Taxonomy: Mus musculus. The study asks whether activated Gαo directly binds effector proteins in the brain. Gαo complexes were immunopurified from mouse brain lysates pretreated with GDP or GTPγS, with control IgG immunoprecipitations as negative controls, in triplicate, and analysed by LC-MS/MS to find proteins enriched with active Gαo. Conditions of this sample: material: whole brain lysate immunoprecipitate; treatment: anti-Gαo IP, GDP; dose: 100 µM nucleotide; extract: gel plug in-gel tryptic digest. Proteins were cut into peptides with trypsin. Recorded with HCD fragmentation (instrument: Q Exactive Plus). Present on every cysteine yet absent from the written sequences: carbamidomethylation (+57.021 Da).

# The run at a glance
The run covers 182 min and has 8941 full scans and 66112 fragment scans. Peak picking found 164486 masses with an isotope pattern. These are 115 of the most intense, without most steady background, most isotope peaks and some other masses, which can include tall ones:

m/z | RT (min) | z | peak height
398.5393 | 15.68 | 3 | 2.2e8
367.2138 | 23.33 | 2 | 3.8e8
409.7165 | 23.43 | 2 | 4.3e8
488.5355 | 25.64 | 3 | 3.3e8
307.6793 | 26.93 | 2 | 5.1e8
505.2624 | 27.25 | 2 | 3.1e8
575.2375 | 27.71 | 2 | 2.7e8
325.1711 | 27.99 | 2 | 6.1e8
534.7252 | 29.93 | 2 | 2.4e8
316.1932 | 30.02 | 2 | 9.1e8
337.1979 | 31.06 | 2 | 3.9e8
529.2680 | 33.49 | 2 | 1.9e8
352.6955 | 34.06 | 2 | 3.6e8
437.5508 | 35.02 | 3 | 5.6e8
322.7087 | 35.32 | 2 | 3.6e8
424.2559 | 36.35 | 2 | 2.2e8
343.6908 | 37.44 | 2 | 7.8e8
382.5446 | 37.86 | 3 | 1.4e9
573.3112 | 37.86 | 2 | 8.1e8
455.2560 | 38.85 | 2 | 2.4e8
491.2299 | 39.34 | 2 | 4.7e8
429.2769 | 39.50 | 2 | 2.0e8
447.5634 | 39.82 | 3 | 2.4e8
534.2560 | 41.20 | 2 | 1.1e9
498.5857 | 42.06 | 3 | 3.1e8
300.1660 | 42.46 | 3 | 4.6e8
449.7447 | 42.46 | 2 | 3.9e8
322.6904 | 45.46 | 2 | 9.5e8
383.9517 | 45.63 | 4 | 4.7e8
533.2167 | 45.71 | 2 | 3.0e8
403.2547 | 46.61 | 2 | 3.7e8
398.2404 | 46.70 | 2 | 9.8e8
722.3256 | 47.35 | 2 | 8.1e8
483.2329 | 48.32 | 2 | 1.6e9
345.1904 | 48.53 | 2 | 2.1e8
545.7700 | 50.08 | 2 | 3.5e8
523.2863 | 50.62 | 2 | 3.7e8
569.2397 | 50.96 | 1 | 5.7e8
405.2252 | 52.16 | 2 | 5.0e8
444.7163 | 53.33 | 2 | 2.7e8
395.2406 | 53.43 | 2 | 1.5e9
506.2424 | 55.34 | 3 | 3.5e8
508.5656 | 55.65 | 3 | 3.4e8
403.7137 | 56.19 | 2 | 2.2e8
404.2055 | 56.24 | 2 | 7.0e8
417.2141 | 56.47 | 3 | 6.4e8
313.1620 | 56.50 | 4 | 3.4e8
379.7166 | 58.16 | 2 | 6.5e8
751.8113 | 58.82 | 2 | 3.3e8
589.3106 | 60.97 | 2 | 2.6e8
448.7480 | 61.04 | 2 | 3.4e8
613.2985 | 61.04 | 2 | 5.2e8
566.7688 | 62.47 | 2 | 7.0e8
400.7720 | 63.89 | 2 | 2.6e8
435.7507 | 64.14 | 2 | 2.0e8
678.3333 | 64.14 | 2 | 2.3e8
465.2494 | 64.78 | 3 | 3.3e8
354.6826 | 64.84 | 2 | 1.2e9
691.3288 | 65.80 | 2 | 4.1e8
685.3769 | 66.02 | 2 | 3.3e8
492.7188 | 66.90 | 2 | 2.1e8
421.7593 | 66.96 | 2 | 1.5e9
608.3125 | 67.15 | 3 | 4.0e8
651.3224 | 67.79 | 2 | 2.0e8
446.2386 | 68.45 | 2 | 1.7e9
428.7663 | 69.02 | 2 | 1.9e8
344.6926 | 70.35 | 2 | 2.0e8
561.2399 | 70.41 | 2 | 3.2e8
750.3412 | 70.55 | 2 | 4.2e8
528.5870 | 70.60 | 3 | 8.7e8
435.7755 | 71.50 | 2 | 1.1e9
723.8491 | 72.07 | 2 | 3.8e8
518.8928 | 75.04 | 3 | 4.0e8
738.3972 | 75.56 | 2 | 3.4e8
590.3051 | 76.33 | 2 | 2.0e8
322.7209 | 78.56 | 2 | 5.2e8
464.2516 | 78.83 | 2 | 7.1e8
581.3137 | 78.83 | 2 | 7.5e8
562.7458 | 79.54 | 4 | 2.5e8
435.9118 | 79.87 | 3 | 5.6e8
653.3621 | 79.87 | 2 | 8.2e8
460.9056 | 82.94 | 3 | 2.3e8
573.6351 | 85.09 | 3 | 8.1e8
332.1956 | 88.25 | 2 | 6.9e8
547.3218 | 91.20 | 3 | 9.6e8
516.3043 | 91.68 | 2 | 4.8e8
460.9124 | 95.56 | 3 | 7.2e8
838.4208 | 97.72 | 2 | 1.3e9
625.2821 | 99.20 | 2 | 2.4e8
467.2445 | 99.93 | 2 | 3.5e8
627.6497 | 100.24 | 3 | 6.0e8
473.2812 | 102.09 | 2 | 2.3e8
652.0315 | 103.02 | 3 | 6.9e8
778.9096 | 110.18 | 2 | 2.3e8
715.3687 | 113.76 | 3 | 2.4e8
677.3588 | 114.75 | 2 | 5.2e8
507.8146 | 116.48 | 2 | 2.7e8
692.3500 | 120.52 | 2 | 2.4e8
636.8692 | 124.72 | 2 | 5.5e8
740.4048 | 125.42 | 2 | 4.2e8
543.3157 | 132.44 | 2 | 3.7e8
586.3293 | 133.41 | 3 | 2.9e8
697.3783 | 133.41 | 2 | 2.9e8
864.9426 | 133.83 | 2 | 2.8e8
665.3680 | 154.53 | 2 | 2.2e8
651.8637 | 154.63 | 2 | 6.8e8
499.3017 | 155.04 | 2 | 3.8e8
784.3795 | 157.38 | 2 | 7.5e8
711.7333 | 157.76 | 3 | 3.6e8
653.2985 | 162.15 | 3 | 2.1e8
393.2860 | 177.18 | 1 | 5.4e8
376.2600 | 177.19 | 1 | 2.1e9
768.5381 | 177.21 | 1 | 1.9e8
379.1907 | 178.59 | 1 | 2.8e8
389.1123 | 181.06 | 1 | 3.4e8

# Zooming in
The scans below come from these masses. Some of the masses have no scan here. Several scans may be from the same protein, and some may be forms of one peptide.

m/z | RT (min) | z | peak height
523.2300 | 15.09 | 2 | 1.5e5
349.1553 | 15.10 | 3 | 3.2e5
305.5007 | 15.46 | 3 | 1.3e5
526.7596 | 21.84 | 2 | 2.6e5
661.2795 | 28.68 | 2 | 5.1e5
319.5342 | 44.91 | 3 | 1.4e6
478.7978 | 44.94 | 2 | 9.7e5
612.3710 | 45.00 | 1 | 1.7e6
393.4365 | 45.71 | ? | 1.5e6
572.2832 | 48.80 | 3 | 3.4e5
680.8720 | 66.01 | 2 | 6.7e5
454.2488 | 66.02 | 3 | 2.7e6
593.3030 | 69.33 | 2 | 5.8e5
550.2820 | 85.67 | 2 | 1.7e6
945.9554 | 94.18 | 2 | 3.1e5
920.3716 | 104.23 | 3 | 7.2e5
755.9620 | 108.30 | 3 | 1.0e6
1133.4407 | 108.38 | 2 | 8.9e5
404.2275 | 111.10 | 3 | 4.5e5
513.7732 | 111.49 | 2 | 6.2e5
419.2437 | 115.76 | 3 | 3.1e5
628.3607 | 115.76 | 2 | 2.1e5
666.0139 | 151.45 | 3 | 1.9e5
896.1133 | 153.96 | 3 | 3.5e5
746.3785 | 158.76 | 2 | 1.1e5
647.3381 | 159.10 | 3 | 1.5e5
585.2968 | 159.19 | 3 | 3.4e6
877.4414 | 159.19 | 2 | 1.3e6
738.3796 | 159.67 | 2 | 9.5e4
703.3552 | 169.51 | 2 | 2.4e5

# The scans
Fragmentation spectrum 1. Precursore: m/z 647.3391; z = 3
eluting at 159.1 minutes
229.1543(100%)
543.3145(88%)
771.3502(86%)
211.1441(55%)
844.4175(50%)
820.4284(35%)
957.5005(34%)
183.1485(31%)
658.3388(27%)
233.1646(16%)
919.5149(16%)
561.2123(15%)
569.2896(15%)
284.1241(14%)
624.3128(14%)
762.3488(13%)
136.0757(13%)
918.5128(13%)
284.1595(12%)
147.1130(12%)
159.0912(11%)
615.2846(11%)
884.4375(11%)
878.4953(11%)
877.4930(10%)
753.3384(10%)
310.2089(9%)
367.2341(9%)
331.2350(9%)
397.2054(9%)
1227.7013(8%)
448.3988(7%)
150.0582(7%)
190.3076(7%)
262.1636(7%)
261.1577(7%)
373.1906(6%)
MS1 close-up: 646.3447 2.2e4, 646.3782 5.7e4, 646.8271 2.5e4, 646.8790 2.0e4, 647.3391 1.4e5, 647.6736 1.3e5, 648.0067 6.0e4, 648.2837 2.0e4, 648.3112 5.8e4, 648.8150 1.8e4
Identified fragments:
y1: 147.1130
y3: 331.2350
y5: 543.3145
y6: 658.3388
y7: 844.4175
y8: 957.5005
b2: 211.1441
b3: 310.2089
b4: 367.2341
b6: 569.2896
b8: 771.3502
b9: 884.4375
b8-H2O: 753.3384
a2: 183.1485
int. PDA: 284.1241
int. PDAL: 397.2054
imm. W: 159.0912
First choice: [Delta:H(2)C(2)]-IAVGSDSDLVIWDPDALK (confidence 90%)

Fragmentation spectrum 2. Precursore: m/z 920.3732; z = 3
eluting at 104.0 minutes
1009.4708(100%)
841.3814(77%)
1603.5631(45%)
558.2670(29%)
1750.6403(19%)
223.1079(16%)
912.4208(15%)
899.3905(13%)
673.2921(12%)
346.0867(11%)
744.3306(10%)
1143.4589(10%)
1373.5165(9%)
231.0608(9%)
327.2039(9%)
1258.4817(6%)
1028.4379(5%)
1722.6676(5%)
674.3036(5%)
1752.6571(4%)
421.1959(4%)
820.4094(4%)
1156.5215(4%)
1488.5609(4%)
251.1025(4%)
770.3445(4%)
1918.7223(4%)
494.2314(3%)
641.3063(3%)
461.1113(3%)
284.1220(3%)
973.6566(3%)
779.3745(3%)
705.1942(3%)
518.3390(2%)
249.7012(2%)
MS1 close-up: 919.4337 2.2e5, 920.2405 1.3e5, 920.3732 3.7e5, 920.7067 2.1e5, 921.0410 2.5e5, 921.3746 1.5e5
Identified fragments:
y4: 558.2670
y5: 673.2921
y6: 744.3306
y7: 841.3814
y7^2: 421.1959
y8: 912.4208
y9: 1009.4708
b2: 251.1025
b4: 494.2314
b5: 641.3063
b6: 770.3445
b7: 899.3905
b8: 1028.4379
b9: 1143.4589
b10: 1258.4817
b11: 1373.5165
b12: 1488.5609
b13: 1603.5631
b14: 1750.6403
b16: 1918.7223
a2: 223.1079
int. DD: 231.0608
int. PAD: 284.1220
int. DDD: 346.0867
int. DDDD: 461.1113
First choice: SYSRFEEEDDDDDFPAPADGYYR (confidence 99%)

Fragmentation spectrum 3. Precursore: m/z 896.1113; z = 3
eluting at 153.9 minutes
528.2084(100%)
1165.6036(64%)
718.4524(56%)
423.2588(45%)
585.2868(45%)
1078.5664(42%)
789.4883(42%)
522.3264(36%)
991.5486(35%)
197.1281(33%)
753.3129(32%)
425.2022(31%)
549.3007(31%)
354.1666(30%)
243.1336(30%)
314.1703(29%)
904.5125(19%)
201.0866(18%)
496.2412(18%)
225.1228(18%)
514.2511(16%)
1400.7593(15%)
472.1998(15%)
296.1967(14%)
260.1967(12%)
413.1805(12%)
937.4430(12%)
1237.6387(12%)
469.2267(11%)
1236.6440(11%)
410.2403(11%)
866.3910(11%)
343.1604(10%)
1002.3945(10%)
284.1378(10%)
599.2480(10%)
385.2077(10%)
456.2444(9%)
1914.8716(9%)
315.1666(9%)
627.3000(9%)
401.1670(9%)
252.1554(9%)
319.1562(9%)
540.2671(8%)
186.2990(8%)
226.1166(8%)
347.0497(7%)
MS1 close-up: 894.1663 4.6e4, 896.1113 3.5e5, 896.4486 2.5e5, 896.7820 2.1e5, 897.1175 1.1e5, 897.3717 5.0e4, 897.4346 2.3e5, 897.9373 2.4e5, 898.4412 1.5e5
Identified fragments:
y2: 260.1967
y3: 423.2588
y4: 522.3264
y6: 718.4524
y7: 789.4883
y8: 904.5125
y9: 991.5486
y10: 1078.5664
y11: 1165.6036
y12: 1236.6440
b2: 243.1336
b5: 514.2511
b6: 585.2868
b2-H2O: 225.1228
b3-H2O: 354.1666
b4-H2O: 425.2022
b5-H2O: 496.2412
int. PV: 197.1281
int. EA: 201.0866
int. PGA: 226.1166
int. PW: 284.1378
int. PVV: 296.1967
int. LEA: 314.1703
int. EAAA: 343.1604
int. LEAA: 385.2077
int. PGALA: 410.2403
int. PWE: 413.1805
int. PWED: 528.2084
y12 M+1: 1237.6387
First choice: ELEAAAPWEDPGALASSSDAPVVYLK (confidence 99%)

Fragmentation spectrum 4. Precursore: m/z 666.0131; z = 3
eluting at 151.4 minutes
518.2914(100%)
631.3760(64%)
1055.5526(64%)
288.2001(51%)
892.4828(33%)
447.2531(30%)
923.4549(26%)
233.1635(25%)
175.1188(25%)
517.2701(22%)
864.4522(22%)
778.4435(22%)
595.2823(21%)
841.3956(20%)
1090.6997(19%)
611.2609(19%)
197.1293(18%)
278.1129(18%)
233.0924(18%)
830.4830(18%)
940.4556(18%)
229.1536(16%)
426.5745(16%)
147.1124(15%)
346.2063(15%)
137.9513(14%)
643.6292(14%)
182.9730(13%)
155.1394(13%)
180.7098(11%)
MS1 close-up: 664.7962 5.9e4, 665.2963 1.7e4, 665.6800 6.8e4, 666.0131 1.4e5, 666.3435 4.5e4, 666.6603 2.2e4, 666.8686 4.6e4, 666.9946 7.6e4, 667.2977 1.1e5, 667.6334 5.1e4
Identified fragments:
y1: 147.1124
y4: 346.2063
y5: 447.2531
y6: 518.2914
y7: 631.3760
y8: 778.4435
y9: 892.4828
y10: 1055.5526
b7: 841.3956
b8: 940.4556
b8-NH3: 923.4549
int. YN: 278.1129
First choice: LQDINQEVYNFLATAGAK at M+1 (confidence 99%)

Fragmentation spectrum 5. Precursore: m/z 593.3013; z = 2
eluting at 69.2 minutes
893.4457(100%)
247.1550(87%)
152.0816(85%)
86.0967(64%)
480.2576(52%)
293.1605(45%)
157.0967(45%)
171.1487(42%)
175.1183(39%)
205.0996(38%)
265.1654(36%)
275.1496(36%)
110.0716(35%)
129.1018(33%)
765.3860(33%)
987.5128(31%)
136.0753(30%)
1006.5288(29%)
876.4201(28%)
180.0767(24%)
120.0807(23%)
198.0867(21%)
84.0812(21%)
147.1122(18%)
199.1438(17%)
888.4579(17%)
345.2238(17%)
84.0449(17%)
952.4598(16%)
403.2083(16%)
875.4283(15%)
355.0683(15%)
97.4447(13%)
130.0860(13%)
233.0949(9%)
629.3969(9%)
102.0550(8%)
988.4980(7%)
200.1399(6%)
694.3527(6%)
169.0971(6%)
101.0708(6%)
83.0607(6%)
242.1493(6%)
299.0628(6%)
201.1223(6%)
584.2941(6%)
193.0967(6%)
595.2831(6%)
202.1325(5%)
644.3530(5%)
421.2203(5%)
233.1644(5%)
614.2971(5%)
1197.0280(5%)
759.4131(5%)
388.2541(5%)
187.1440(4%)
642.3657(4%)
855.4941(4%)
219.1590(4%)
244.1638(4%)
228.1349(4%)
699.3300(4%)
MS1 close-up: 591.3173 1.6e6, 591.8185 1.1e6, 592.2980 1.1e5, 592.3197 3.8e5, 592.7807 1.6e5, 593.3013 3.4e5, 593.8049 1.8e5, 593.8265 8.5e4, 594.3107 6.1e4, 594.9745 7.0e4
Identified fragments:
y1: 175.1183
y4: 480.2576
y5: 595.2831
y6: 694.3527
y7: 765.3860
y8: 893.4457
y9: 1006.5288
b1: 180.0767
b2: 293.1605
b3: 421.2203
y8-H2O: 875.4283
y8-NH3: 876.4201
b2-H2O: 275.1496
b3-H2O: 403.2083
a1: 152.0816
a2: 265.1654
parent-H2O^2: 584.2941
int. LQ: 242.1493
imm. Q-NH3: 84.0449
imm. L/I: 86.0967
imm. Q: 101.0708
imm. H: 110.0716
imm. Y: 136.0753
First choice: [Acetyl]-HLQAVDYAAR (confidence 80%)

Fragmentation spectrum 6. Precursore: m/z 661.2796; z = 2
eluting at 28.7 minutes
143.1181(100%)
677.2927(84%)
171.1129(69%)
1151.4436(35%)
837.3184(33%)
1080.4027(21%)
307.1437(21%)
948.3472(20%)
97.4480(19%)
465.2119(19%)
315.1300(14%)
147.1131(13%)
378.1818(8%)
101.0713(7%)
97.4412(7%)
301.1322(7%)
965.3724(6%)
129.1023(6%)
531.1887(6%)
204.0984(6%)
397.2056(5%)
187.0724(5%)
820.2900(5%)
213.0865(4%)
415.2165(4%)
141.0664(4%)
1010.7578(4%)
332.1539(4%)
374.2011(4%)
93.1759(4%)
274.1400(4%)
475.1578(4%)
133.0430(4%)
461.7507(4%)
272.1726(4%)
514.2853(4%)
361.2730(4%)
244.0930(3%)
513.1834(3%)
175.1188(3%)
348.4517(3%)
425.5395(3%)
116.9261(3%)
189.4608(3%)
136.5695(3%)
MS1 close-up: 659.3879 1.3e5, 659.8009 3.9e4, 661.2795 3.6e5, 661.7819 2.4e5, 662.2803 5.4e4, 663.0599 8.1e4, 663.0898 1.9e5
Identified fragments:
y1: 147.1131
y2: 307.1437
y3: 378.1818
y4: 465.2119
y6: 677.2927
y7: 837.3184
y8: 965.3724
y9: 1080.4027
y10: 1151.4436
b2: 171.1129
y1-H2O: 129.1023
y7-NH3: 820.2900
y8-NH3: 948.3472
a2: 143.1181
int. AD: 187.0724
int. PD: 213.0865
int. DQ: 244.0930
int. ADQ: 315.1300
int. ADQC: 475.1578
int. PDSAC: 531.1887
imm. Q: 101.0713
imm. C(cam): 133.0430
First choice: AVADQCPDSACK (confidence 99%)

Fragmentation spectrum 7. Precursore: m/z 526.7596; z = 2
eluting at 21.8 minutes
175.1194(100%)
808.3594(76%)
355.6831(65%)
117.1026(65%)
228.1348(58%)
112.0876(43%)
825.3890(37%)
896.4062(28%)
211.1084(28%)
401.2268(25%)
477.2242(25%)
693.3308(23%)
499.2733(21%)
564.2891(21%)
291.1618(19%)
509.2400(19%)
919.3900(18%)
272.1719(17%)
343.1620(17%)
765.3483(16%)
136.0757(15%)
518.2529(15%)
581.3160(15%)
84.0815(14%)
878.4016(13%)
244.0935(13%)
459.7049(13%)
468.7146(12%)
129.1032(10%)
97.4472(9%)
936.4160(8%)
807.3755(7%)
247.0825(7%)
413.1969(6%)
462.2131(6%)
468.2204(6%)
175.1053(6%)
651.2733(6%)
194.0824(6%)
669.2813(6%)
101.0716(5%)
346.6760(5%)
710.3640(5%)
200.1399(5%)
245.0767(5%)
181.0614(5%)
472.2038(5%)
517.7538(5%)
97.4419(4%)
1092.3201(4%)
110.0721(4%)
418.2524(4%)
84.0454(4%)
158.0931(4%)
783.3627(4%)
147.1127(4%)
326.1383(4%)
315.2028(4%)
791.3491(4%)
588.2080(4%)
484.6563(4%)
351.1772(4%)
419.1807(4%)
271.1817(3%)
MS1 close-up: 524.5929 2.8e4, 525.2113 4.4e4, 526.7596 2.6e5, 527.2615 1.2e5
Identified fragments:
y1: 175.1194
y3: 418.2524
y4: 581.3160
y4^2: 291.1618
y5: 710.3640
y5^2: 355.6831
y6: 825.3890
y6^2: 413.1969
y7^2: 477.2242
b2: 228.1348
b3: 343.1620
b4: 472.2038
b7: 878.4016
y1-NH3: 158.0931
y3-NH3: 401.2268
y4-NH3: 564.2891
y5-NH3: 693.3308
y5-H2O^2: 346.6760
y6-H2O: 807.3755
y6-NH3: 808.3594
y7-NH3: 936.4160
y7-H2O^2: 468.2204
y7-NH3^2: 468.7146
b2-NH3: 211.1084
b3-NH3: 326.1383
a2: 200.1399
parent-H2O^2: 517.7538
int. QD: 244.0935
int. DE: 245.0767
imm. E-H2O: 84.0454
imm. Q: 101.0716
imm. R-NH3: 112.0876
imm. Y: 136.0757
First choice: VQDEYSRR (confidence 99%)

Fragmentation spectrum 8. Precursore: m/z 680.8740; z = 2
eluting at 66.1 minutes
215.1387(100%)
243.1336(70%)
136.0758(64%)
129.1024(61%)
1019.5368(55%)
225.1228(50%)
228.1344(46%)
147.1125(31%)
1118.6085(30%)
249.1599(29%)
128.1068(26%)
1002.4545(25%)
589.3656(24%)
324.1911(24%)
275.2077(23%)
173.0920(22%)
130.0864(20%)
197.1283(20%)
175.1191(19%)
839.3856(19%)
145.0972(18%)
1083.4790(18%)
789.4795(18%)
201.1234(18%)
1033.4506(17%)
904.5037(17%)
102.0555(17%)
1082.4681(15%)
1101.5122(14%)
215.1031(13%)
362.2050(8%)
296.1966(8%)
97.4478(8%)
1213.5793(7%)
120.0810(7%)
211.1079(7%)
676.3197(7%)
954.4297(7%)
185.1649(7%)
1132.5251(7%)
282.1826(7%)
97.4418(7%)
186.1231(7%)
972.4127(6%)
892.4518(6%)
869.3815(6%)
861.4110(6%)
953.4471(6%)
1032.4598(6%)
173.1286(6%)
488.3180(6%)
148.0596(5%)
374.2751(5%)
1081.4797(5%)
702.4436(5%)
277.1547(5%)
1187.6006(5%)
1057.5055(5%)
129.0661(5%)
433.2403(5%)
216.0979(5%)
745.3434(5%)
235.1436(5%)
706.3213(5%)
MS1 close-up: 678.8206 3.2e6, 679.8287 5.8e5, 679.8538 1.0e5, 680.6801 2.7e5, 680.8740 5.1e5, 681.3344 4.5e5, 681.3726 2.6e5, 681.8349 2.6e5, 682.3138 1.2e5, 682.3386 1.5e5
Identified fragments:
y1: 147.1125
y2: 275.2077
y3: 374.2751
y4: 488.3180
y5: 589.3656
y6: 702.4436
y7: 789.4795
y8: 904.5037
y9: 1019.5368
y10: 1118.6085
b2: 243.1336
y1-H2O: 129.1024
y1-NH3: 130.0864
b2-H2O: 225.1228
b3-H2O: 324.1911
a1: 102.0555
a2: 215.1387
int. SI-CO: 173.1286
int. SI: 201.1234
int. VD: 215.1031
int. TN: 216.0979
First choice: ELVDDSITNVKK (confidence 90%)

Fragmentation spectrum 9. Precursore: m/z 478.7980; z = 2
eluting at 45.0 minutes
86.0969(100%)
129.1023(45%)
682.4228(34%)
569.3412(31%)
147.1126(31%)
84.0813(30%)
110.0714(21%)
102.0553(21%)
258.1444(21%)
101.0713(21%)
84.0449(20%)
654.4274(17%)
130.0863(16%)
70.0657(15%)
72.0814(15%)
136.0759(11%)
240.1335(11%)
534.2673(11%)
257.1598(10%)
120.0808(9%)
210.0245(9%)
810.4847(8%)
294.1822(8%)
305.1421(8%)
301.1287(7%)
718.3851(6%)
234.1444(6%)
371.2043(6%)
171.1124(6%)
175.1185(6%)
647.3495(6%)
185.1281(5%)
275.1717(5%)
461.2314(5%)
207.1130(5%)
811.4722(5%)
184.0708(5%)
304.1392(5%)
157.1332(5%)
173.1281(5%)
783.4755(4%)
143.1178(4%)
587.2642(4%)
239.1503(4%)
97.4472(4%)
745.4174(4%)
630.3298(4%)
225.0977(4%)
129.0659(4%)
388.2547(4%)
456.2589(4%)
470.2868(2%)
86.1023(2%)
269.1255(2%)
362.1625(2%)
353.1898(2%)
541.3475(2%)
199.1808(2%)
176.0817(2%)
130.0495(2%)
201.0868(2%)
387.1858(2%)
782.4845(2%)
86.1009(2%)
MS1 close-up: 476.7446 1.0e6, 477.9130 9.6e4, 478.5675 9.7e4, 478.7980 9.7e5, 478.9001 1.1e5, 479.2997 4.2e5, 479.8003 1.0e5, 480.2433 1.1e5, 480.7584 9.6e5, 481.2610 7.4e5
Identified fragments:
y1: 147.1126
y2: 275.1717
y3: 388.2547
b4: 456.2589
b5: 569.3412
b6: 682.4228
b7: 810.4847
y1-H2O: 129.1023
y1-NH3: 130.0863
y2-H2O: 257.1598
y2-NH3: 258.1444
a5: 541.3475
a6: 654.4274
a7: 782.4845
parent-NH3^2: 470.2868
imm. Q-NH3: 84.0449
imm. K-NH3: 84.0813
imm. L/I: 86.0969
imm. Q: 101.0713
First choice: IRDALIQK (confidence 90%)

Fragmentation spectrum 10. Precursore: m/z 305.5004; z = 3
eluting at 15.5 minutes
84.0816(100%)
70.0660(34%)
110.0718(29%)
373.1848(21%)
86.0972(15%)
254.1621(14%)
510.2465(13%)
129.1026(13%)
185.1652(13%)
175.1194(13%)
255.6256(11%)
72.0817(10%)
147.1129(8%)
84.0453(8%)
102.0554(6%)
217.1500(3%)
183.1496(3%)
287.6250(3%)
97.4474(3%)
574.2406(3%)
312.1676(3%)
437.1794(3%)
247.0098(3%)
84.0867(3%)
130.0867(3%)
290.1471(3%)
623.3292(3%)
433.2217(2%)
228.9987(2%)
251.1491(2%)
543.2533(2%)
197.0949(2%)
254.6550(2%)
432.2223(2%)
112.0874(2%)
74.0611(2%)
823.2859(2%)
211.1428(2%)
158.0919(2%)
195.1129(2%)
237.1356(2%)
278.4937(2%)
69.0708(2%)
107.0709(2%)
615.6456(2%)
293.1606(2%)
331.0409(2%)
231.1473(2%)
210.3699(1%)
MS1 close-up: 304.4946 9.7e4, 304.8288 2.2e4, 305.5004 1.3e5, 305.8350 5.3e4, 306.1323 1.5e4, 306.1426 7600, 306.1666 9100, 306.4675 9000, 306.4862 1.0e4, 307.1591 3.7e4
Identified fragments:
y1: 175.1194
y2: 290.1471
y3: 437.1794
y4: 574.2406
y4^2: 287.6250
y1-NH3: 158.0919
y3-CH4SO: 373.1848
y4-CH4SO: 510.2465
y4-CH4SO^2: 255.6256
y5-CH4SO: 623.3292
b2-NH3: 211.1428
b4-NH3^2: 231.1473
imm. V: 72.0817
imm. K-NH3: 84.0816
imm. L/I: 86.0972
imm. H: 110.0718
imm. R-NH3: 112.0874
First choice: KVLHM[Oxidation]DR (confidence 98%)

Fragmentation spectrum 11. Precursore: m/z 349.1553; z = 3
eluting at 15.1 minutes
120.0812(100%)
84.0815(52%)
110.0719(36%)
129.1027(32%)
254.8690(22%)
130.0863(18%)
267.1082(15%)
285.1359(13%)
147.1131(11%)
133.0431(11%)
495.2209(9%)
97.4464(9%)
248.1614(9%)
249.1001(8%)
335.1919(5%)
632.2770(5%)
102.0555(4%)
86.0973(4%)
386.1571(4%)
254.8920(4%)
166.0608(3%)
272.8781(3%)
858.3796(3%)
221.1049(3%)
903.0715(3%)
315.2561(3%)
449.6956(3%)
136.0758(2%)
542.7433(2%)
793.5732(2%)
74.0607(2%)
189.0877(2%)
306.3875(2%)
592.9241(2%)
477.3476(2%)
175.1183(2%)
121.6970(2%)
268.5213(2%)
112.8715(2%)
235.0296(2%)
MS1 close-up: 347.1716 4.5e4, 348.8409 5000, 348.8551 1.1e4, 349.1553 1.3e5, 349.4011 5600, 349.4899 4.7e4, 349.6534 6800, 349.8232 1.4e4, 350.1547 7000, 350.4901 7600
Identified fragments:
y1: 147.1131
y1^2: 74.0607
y2: 248.1614
y3: 335.1919
y4: 495.2209
y5: 632.2770
y7^2: 449.6956
b2: 285.1359
y1-H2O: 129.1027
y1-NH3: 130.0863
int. ST: 189.0877
int. HE-H2O: 249.1001
int. HE: 267.1082
imm. K-NH3: 84.0815
imm. E: 102.0555
imm. H: 110.0719
imm. F: 120.0812
imm. C(cam): 133.0431
First choice: FHEHCSTK (confidence 99%)

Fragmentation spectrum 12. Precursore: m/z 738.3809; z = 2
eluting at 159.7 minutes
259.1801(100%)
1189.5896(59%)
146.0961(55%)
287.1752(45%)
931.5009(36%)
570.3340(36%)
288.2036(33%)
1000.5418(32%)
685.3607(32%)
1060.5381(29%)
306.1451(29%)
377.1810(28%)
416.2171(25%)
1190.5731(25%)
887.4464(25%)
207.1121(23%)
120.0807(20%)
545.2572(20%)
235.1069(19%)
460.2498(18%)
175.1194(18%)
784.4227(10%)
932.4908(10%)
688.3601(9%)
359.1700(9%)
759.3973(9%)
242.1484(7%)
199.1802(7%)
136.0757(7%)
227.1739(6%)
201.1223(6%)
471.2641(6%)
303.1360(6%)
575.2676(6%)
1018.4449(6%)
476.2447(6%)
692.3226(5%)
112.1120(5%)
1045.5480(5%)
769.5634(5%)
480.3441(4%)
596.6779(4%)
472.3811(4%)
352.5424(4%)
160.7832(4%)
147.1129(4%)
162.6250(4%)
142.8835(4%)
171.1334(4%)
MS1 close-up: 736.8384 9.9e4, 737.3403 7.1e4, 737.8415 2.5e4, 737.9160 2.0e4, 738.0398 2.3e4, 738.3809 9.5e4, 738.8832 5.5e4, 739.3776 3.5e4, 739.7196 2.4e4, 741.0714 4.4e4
Identified fragments:
y1: 175.1194
y4: 471.2641
y5: 570.3340
y6: 685.3607
y7: 784.4227
y8: 931.5009
y9: 1060.5381
y10: 1189.5896
b2: 287.1752
b3: 416.2171
b4: 545.2572
b5: 692.3226
a1: 112.1120
a2: 259.1801
imm. F: 120.0807
First choice: [Delta:H(2)C(2)]-IFEEFVDVQAPR (confidence 80%)

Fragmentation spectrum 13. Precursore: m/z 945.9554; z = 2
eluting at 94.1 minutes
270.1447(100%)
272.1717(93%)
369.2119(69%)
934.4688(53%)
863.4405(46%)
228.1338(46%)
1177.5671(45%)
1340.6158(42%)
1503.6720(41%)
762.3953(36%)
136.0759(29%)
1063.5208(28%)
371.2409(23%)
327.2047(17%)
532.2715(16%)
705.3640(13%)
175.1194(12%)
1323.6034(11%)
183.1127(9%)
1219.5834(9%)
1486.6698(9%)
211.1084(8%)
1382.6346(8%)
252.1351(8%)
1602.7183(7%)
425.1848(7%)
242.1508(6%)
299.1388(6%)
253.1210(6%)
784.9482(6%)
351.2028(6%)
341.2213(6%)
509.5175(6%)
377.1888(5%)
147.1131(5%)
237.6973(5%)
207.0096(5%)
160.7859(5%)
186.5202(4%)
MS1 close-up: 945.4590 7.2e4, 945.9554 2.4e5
Identified fragments: none
First choice: unidentified

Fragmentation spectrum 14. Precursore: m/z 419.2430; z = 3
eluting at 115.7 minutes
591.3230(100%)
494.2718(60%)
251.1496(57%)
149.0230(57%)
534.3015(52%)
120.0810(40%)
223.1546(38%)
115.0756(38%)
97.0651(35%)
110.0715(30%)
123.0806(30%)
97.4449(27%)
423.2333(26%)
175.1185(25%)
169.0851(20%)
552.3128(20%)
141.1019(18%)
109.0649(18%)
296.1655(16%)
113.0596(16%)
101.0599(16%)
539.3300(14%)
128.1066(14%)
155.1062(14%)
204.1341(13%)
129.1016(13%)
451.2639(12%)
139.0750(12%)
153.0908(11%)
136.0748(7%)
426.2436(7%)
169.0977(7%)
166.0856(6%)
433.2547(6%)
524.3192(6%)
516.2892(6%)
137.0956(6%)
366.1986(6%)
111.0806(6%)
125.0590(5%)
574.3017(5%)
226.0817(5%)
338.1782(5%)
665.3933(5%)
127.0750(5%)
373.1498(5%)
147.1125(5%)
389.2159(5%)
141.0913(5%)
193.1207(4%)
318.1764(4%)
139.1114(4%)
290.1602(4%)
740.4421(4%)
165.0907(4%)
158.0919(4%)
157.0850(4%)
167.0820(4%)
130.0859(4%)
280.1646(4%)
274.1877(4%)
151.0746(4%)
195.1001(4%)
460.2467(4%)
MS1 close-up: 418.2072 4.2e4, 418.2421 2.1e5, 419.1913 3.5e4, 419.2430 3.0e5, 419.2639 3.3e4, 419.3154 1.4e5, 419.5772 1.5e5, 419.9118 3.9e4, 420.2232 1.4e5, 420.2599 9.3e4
Identified fragments:
y1: 175.1185
y3: 423.2333
y4: 494.2718
y5: 591.3230
y5^2: 296.1655
b2: 251.1496
b3: 338.1782
b4: 451.2639
b5: 552.3128
b6: 665.3933
y1-NH3: 158.0919
y5-NH3: 574.3017
b4-H2O: 433.2547
b5-H2O: 534.3015
a2: 223.1546
a5: 524.3192
int. PA-CO: 141.1019
int. PA: 169.0977
imm. H: 110.0715
imm. F: 120.0810
First choice: HISLTLPATFR (confidence 99%)

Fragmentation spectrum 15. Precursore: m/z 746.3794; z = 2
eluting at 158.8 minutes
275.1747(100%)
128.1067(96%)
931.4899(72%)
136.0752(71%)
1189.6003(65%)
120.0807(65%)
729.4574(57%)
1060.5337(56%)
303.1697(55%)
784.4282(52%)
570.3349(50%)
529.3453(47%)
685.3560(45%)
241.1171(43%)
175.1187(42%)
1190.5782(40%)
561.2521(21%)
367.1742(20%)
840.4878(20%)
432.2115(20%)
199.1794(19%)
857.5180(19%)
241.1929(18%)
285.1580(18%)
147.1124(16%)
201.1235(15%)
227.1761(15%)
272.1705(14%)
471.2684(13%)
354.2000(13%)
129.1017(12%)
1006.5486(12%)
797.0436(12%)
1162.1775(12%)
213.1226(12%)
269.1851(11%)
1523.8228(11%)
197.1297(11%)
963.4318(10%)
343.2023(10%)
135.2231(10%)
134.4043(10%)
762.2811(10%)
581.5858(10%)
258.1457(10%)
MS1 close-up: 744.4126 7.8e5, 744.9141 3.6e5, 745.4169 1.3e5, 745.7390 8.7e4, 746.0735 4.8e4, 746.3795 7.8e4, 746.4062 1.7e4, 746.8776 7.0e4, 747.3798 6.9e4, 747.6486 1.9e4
Identified fragments:
y1: 175.1187
y2: 272.1705
y3: 343.2023
y4: 471.2684
y5: 570.3349
y6: 685.3560
y7: 784.4282
y8: 931.4899
y9: 1060.5337
b2: 303.1697
b3: 432.2115
b4: 561.2521
b2-H2O: 285.1580
a1: 128.1067
a2: 275.1747
imm. F: 120.0807
First choice: [Acetyl]-IFEEFVDVQAPR (confidence 80%)

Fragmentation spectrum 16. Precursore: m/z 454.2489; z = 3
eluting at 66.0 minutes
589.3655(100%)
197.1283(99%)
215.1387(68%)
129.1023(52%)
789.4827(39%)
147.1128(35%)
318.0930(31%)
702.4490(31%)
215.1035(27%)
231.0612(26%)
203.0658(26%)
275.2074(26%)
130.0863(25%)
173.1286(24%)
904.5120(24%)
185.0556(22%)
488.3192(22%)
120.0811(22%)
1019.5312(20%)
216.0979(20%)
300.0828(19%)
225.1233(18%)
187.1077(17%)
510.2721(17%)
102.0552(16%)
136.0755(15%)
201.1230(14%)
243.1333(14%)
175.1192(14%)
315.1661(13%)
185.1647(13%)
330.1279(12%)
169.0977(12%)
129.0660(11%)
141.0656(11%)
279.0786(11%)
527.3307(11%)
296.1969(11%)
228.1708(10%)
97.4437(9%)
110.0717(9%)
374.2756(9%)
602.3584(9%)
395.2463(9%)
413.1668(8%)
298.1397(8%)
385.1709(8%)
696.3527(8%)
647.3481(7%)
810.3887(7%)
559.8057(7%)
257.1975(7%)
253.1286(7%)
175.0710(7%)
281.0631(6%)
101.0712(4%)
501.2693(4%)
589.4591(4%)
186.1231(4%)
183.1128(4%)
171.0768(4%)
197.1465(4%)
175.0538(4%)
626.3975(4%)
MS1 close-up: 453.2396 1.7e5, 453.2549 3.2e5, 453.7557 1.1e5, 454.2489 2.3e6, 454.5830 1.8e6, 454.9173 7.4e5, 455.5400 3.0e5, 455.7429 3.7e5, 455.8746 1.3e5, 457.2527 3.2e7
The same neutral mass as scan 8, in a different charge state and at about the same time. The peaks in common include that scan's y2, y3, y4, y5, y6, y7, y8 and y9.
Identified fragments:
y1: 147.1128
y2: 275.2074
y3: 374.2756
y4: 488.3192
y5: 589.3655
y6: 702.4490
y7: 789.4827
y7^2: 395.2463
y8: 904.5120
y9: 1019.5312
y9^2: 510.2721
y10^2: 559.8057
b2: 243.1333
y1-H2O: 129.1023
y1-NH3: 130.0863
y2-H2O: 257.1975
y9-H2O^2: 501.2693
b2-H2O: 225.1233
a1: 102.0552
a2: 215.1387
int. SI-CO: 173.1286
int. DS-CO: 175.0710
int. SI-H2O: 183.1128
int. DS-H2O: 185.0556
int. VD-CO: 187.1077
int. SI: 201.1230
int. DS: 203.0658
int. VD: 215.1035
int. TN: 216.0979
int. VK: 228.1708
int. DD: 231.0612
int. DDS-H2O: 300.0828
int. TNV: 315.1661
int. DDS: 318.0930
int. VDD: 330.1279
First choice: ELVDDSITNVKK (confidence 99%)

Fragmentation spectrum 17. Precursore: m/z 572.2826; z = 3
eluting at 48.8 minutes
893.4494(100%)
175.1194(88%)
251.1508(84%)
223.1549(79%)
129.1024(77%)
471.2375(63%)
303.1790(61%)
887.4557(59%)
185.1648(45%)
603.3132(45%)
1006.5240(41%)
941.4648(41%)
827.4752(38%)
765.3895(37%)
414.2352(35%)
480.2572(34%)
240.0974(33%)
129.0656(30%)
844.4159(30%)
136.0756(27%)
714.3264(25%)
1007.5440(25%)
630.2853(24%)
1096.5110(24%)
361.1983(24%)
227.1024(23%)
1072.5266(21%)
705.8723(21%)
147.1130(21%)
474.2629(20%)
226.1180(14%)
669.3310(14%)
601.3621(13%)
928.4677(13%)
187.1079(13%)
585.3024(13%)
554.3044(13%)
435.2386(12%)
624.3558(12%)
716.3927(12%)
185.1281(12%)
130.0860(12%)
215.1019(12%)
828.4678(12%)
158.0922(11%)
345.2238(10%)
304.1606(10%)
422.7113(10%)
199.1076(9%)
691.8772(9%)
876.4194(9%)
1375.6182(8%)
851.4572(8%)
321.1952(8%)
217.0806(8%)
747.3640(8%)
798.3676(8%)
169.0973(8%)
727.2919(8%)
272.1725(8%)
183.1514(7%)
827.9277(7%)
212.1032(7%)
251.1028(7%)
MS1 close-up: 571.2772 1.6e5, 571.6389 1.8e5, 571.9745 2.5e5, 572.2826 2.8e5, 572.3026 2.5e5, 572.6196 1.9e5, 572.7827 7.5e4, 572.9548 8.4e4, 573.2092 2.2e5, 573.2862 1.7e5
Identified fragments:
y1: 175.1194
y2: 304.1606
y4: 554.3044
y5: 669.3310
y6: 798.3676
y9: 1096.5110
y10^2: 630.2853
b6: 716.3927
y1-NH3: 158.0922
a2: 185.1648
imm. Y: 136.0756
First choice: VIKDYPSNEDLHER (confidence 99%)

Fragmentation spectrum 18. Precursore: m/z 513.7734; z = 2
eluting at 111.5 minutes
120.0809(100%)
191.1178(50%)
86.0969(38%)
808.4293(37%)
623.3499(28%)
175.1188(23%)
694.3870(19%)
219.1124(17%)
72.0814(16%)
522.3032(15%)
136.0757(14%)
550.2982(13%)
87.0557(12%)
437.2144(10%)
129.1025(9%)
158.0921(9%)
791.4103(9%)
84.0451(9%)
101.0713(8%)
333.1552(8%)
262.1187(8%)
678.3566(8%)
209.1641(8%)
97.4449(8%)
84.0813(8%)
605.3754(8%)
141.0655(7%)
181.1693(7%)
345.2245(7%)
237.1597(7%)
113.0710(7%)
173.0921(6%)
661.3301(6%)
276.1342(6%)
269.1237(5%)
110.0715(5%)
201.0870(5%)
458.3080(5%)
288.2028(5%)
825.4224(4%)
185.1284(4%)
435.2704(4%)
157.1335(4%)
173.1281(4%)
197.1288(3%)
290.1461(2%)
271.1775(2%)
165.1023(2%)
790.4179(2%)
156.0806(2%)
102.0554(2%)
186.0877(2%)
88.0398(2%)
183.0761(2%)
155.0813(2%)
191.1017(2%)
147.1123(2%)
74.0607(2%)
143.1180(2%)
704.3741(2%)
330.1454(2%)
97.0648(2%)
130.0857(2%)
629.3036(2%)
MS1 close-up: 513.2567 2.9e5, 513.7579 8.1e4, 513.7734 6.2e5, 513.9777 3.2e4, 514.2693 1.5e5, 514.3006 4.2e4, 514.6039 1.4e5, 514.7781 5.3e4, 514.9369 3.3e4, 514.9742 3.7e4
Identified fragments:
y1: 175.1188
y2: 288.2028
y3: 435.2704
y4: 522.3032
y5: 623.3499
y6: 694.3870
y7: 808.4293
b2: 219.1124
b3: 333.1552
y1-NH3: 158.0921
y2-NH3: 271.1775
y7-H2O: 790.4179
y7-NH3: 791.4103
a2: 191.1178
int. AT-H2O: 155.0813
int. AT: 173.0921
int. NA: 186.0877
int. FN: 262.1187
imm. T: 74.0607
imm. L/I: 86.0969
imm. N: 87.0557
imm. F: 120.0809
First choice: AFNATSFLR (confidence 99%)
Apparently also in the isolation window: EAFQLFDR, 2+, precursor 513.26. Ions: b2 201.0870, y2 290.1461, y3 437.2144, y4 550.2982, y5 678.3566, y6 825.4224

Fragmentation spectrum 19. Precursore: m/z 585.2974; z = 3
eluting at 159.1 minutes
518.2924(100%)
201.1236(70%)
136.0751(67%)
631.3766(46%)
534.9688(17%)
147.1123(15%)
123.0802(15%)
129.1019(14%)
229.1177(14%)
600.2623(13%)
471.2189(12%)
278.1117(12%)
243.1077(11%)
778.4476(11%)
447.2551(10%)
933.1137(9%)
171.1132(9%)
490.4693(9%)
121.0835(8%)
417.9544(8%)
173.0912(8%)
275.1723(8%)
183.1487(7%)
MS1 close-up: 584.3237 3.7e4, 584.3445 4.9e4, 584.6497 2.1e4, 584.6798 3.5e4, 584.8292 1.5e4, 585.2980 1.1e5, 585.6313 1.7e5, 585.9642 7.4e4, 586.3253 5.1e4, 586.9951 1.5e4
Identified fragments:
y1: 147.1123
y3: 275.1723
y5: 447.2551
y6: 518.2924
y7: 631.3766
y8: 778.4476
b2: 229.1177
b4: 471.2189
b5: 600.2623
y1-H2O: 129.1019
a2: 201.1236
int. AT: 173.0912
int. NQ: 243.1077
int. YN: 278.1117
imm. Y: 136.0751
First choice: DINQEVYNFLATAGAK (confidence 99%)

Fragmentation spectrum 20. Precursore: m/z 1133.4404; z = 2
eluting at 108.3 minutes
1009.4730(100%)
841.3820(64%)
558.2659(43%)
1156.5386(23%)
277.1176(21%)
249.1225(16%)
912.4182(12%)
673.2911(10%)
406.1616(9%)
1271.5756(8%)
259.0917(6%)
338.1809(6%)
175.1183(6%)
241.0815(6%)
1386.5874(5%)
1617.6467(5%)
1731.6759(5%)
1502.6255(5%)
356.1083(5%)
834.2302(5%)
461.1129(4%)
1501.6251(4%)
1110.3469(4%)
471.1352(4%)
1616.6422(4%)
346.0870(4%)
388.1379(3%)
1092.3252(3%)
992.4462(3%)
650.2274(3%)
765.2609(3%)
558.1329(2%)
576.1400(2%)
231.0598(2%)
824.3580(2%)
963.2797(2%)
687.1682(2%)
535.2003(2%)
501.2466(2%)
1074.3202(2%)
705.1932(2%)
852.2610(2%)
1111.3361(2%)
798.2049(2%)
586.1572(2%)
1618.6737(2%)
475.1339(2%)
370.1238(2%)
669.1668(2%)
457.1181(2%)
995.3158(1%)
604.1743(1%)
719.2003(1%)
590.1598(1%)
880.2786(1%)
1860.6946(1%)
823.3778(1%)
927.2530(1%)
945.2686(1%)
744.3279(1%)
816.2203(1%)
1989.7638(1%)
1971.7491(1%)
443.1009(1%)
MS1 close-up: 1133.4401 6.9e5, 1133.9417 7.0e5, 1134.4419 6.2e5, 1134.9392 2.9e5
Relative to scan 2, the neutral mass is about 493.23 Da lighter. Shared peaks include scan 2's y4, y5, y6, y7, y8 and y9. Moved by the same mass: that scan's b6 to 277.1176 (b2 here), b7 to 406.1616 (b3 here), b8 to 535.2003 (b4 here), b9 to 650.2274 (b5 here), b10 to 765.2609 (b6 here).
Identified fragments:
y1: 175.1183
y2: 338.1809
y3: 501.2466
y4: 558.2659
y5: 673.2911
y6: 744.3279
y7: 841.3820
y8: 912.4182
y9: 1009.4730
y10: 1156.5386
y11: 1271.5756
y12: 1386.5874
y13: 1501.6251
y14: 1616.6422
y15: 1731.6759
y16: 1860.6946
y17: 1989.7638
b2: 277.1176
b3: 406.1616
b4: 535.2003
b5: 650.2274
b6: 765.2609
b7: 880.2786
b8: 995.3158
b9: 1110.3469
y7-H2O: 823.3778
y7-NH3: 824.3580
y9-NH3: 992.4462
y17-H2O: 1971.7491
b9-H2O: 1092.3252
a2: 249.1225
int. DD: 231.0598
int. EE-H2O: 241.0815
int. EE: 259.0917
int. DDD: 346.0870
int. DDDD: 461.1129
y13 M+1: 1502.6255
y14 M+1: 1617.6467
First choice: FEEEDDDDDFPAPADGYYR (confidence 99%)

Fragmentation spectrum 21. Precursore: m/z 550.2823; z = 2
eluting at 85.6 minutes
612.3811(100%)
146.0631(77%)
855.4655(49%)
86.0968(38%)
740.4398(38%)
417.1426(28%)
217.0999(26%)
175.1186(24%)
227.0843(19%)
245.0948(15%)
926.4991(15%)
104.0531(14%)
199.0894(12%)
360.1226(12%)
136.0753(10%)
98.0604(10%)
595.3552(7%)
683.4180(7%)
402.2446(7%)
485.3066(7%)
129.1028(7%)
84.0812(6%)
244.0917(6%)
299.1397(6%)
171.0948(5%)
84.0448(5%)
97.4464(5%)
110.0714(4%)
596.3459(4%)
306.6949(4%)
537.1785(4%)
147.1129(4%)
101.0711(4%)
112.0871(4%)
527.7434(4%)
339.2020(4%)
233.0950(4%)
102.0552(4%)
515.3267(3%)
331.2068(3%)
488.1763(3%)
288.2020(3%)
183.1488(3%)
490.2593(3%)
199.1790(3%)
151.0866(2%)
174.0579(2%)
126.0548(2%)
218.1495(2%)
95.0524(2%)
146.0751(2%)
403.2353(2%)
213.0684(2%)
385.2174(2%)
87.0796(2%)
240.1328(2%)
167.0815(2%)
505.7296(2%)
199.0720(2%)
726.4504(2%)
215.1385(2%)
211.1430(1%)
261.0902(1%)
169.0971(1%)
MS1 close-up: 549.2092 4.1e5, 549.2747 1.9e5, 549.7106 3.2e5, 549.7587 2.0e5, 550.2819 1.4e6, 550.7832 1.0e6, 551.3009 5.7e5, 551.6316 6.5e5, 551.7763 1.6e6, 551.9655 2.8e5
Identified fragments:
y1: 175.1186
y3: 331.2068
y4: 402.2446
y5: 515.3267
y6: 612.3811
y6^2: 306.6949
y7: 683.4180
y8: 740.4398
y9: 855.4655
y10: 926.4991
b1: 174.0579
b2: 245.0948
b3: 360.1226
b4: 417.1426
b5: 488.1763
y4-NH3: 385.2174
y6-NH3: 595.3552
b2-H2O: 227.0843
a1: 146.0631
a2: 217.0999
int. AP: 169.0971
int. PL-CO: 183.1488
int. PL: 211.1430
int. ADG: 244.0917
int. GAPL: 339.2020
imm. L/I: 86.0968
imm. M: 104.0531
imm. R-NH3: 112.0871
First choice: [Delta:H(2)C(2)]-M[Oxidation]ADGAPLAGVR (confidence 90%)

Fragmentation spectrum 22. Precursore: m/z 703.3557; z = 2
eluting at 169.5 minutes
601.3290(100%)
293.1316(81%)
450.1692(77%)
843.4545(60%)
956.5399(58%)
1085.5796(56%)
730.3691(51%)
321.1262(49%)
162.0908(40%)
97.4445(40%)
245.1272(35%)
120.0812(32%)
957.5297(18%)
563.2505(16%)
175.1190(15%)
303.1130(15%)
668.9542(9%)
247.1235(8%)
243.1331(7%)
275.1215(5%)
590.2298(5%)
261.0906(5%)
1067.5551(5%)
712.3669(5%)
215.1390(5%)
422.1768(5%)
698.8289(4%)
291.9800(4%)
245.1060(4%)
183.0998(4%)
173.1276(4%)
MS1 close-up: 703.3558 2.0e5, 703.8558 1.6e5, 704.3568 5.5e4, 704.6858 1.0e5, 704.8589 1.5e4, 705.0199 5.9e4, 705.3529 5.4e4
Identified fragments:
y1: 175.1190
y5: 601.3290
y6: 730.3691
y7: 843.4545
y8: 956.5399
y9: 1085.5796
b2: 321.1262
b3: 450.1692
b4: 563.2505
y6-H2O: 712.3669
b2-H2O: 303.1130
a1: 162.0908
a2: 293.1316
a3: 422.1768
int. EL-CO: 215.1390
int. EL: 243.1331
int. ME: 261.0906
imm. F: 120.0812
First choice: [Acetyl]-FMELLEPLSER (confidence 80%)

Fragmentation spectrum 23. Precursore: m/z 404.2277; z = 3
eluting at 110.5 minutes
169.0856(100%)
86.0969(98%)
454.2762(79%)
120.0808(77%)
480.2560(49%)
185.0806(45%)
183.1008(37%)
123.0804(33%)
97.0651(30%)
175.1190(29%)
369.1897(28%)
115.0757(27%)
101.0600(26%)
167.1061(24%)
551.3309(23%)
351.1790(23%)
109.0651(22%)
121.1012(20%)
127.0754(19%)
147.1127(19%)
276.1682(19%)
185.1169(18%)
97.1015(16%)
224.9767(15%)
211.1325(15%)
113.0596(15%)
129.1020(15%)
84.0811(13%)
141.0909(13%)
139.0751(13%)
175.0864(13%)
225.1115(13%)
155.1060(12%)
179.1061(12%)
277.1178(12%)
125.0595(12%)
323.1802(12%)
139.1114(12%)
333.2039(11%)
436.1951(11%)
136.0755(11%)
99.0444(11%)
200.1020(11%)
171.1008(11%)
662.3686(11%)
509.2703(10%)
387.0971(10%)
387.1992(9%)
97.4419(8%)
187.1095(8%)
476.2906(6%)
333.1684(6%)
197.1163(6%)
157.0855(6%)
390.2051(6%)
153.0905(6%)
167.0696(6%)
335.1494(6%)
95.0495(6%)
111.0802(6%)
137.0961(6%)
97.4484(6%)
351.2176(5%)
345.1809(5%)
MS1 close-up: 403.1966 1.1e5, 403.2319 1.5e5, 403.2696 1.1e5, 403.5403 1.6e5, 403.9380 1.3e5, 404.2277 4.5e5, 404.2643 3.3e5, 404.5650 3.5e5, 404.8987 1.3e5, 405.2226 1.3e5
Identified fragments:
y1: 147.1127
y4: 454.2762
y5: 551.3309
y5^2: 276.1682
y1-H2O: 129.1020
imm. K-NH3: 84.0811
imm. L/I: 86.0969
First choice: SKSSRNPHGIK (confidence 90%)

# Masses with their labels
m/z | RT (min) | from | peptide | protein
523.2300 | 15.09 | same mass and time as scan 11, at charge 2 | FHEHCSTK | Raf1
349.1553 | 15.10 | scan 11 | FHEHCSTK | Raf1
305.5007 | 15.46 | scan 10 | KVLHM[Oxidation]DR | Gdi1
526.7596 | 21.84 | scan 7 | VQDEYSRR | Sv2a
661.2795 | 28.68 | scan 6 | AVADQCPDSACK | Ctnna2
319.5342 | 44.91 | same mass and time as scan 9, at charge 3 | IRDALIQK | Impact
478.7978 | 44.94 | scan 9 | IRDALIQK | Impact
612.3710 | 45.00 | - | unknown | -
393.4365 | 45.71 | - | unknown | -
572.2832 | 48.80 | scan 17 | VIKDYPSNEDLHER | Tsc2
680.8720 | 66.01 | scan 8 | ELVDDSITNVKK | Pcmt1
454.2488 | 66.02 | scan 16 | ELVDDSITNVKK | Pcmt1
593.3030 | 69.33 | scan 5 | [Acetyl]-HLQAVDYAAR (uncertain) | Sv2a, if the peptide is right
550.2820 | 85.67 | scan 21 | [Delta:H(2)C(2)]-M[Oxidation]ADGAPLAGVR | Sv2a
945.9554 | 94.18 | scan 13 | unknown | -
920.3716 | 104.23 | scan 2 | SYSRFEEEDDDDDFPAPADGYYR | Sv2a
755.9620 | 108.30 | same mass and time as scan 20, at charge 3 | FEEEDDDDDFPAPADGYYR | Sv2a
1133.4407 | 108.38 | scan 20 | FEEEDDDDDFPAPADGYYR | Sv2a
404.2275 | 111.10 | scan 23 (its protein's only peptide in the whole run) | SKSSRNPHGIK | Gbp9 (rests on one peptide)
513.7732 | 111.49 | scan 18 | AFNATSFLR | Pnck
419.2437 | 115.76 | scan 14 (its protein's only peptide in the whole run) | HISLTLPATFR | Mvb12b (rests on one peptide)
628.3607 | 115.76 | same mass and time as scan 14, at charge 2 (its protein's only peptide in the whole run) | HISLTLPATFR | Mvb12b (rests on one peptide)
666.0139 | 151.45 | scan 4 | LQDINQEVYNFLATAGAK at M+1 | a variant or close relative of Aco2
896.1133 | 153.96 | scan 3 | ELEAAAPWEDPGALASSSDAPVVYLK | Dgkg
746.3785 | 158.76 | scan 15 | [Acetyl]-IFEEFVDVQAPR (uncertain) | Rgs8, if the peptide is right
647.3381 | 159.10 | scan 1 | [Delta:H(2)C(2)]-IAVGSDSDLVIWDPDALK | Dpysl3
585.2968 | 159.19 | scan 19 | DINQEVYNFLATAGAK | Aco2
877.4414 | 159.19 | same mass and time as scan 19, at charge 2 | DINQEVYNFLATAGAK | Aco2
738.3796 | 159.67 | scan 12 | [Delta:H(2)C(2)]-IFEEFVDVQAPR (uncertain) | Rgs8, if the peptide is right
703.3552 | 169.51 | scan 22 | [Acetyl]-FMELLEPLSER (uncertain) | Sptbn1, if the peptide is right

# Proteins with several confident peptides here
- Scans 2, 7, 20 and 21: 4 peptides of Synaptic vesicle glycoprotein 2A (Sv2a, Q9JIS5). These scans cover residues 37-67 and 113-123 of its 742 residues. Scan 5 may belong here too.
- Scans 4 and 19: 2 peptides of Aconitate hydratase, mitochondrial (Aco2, Q99KI0) or of its close relatives.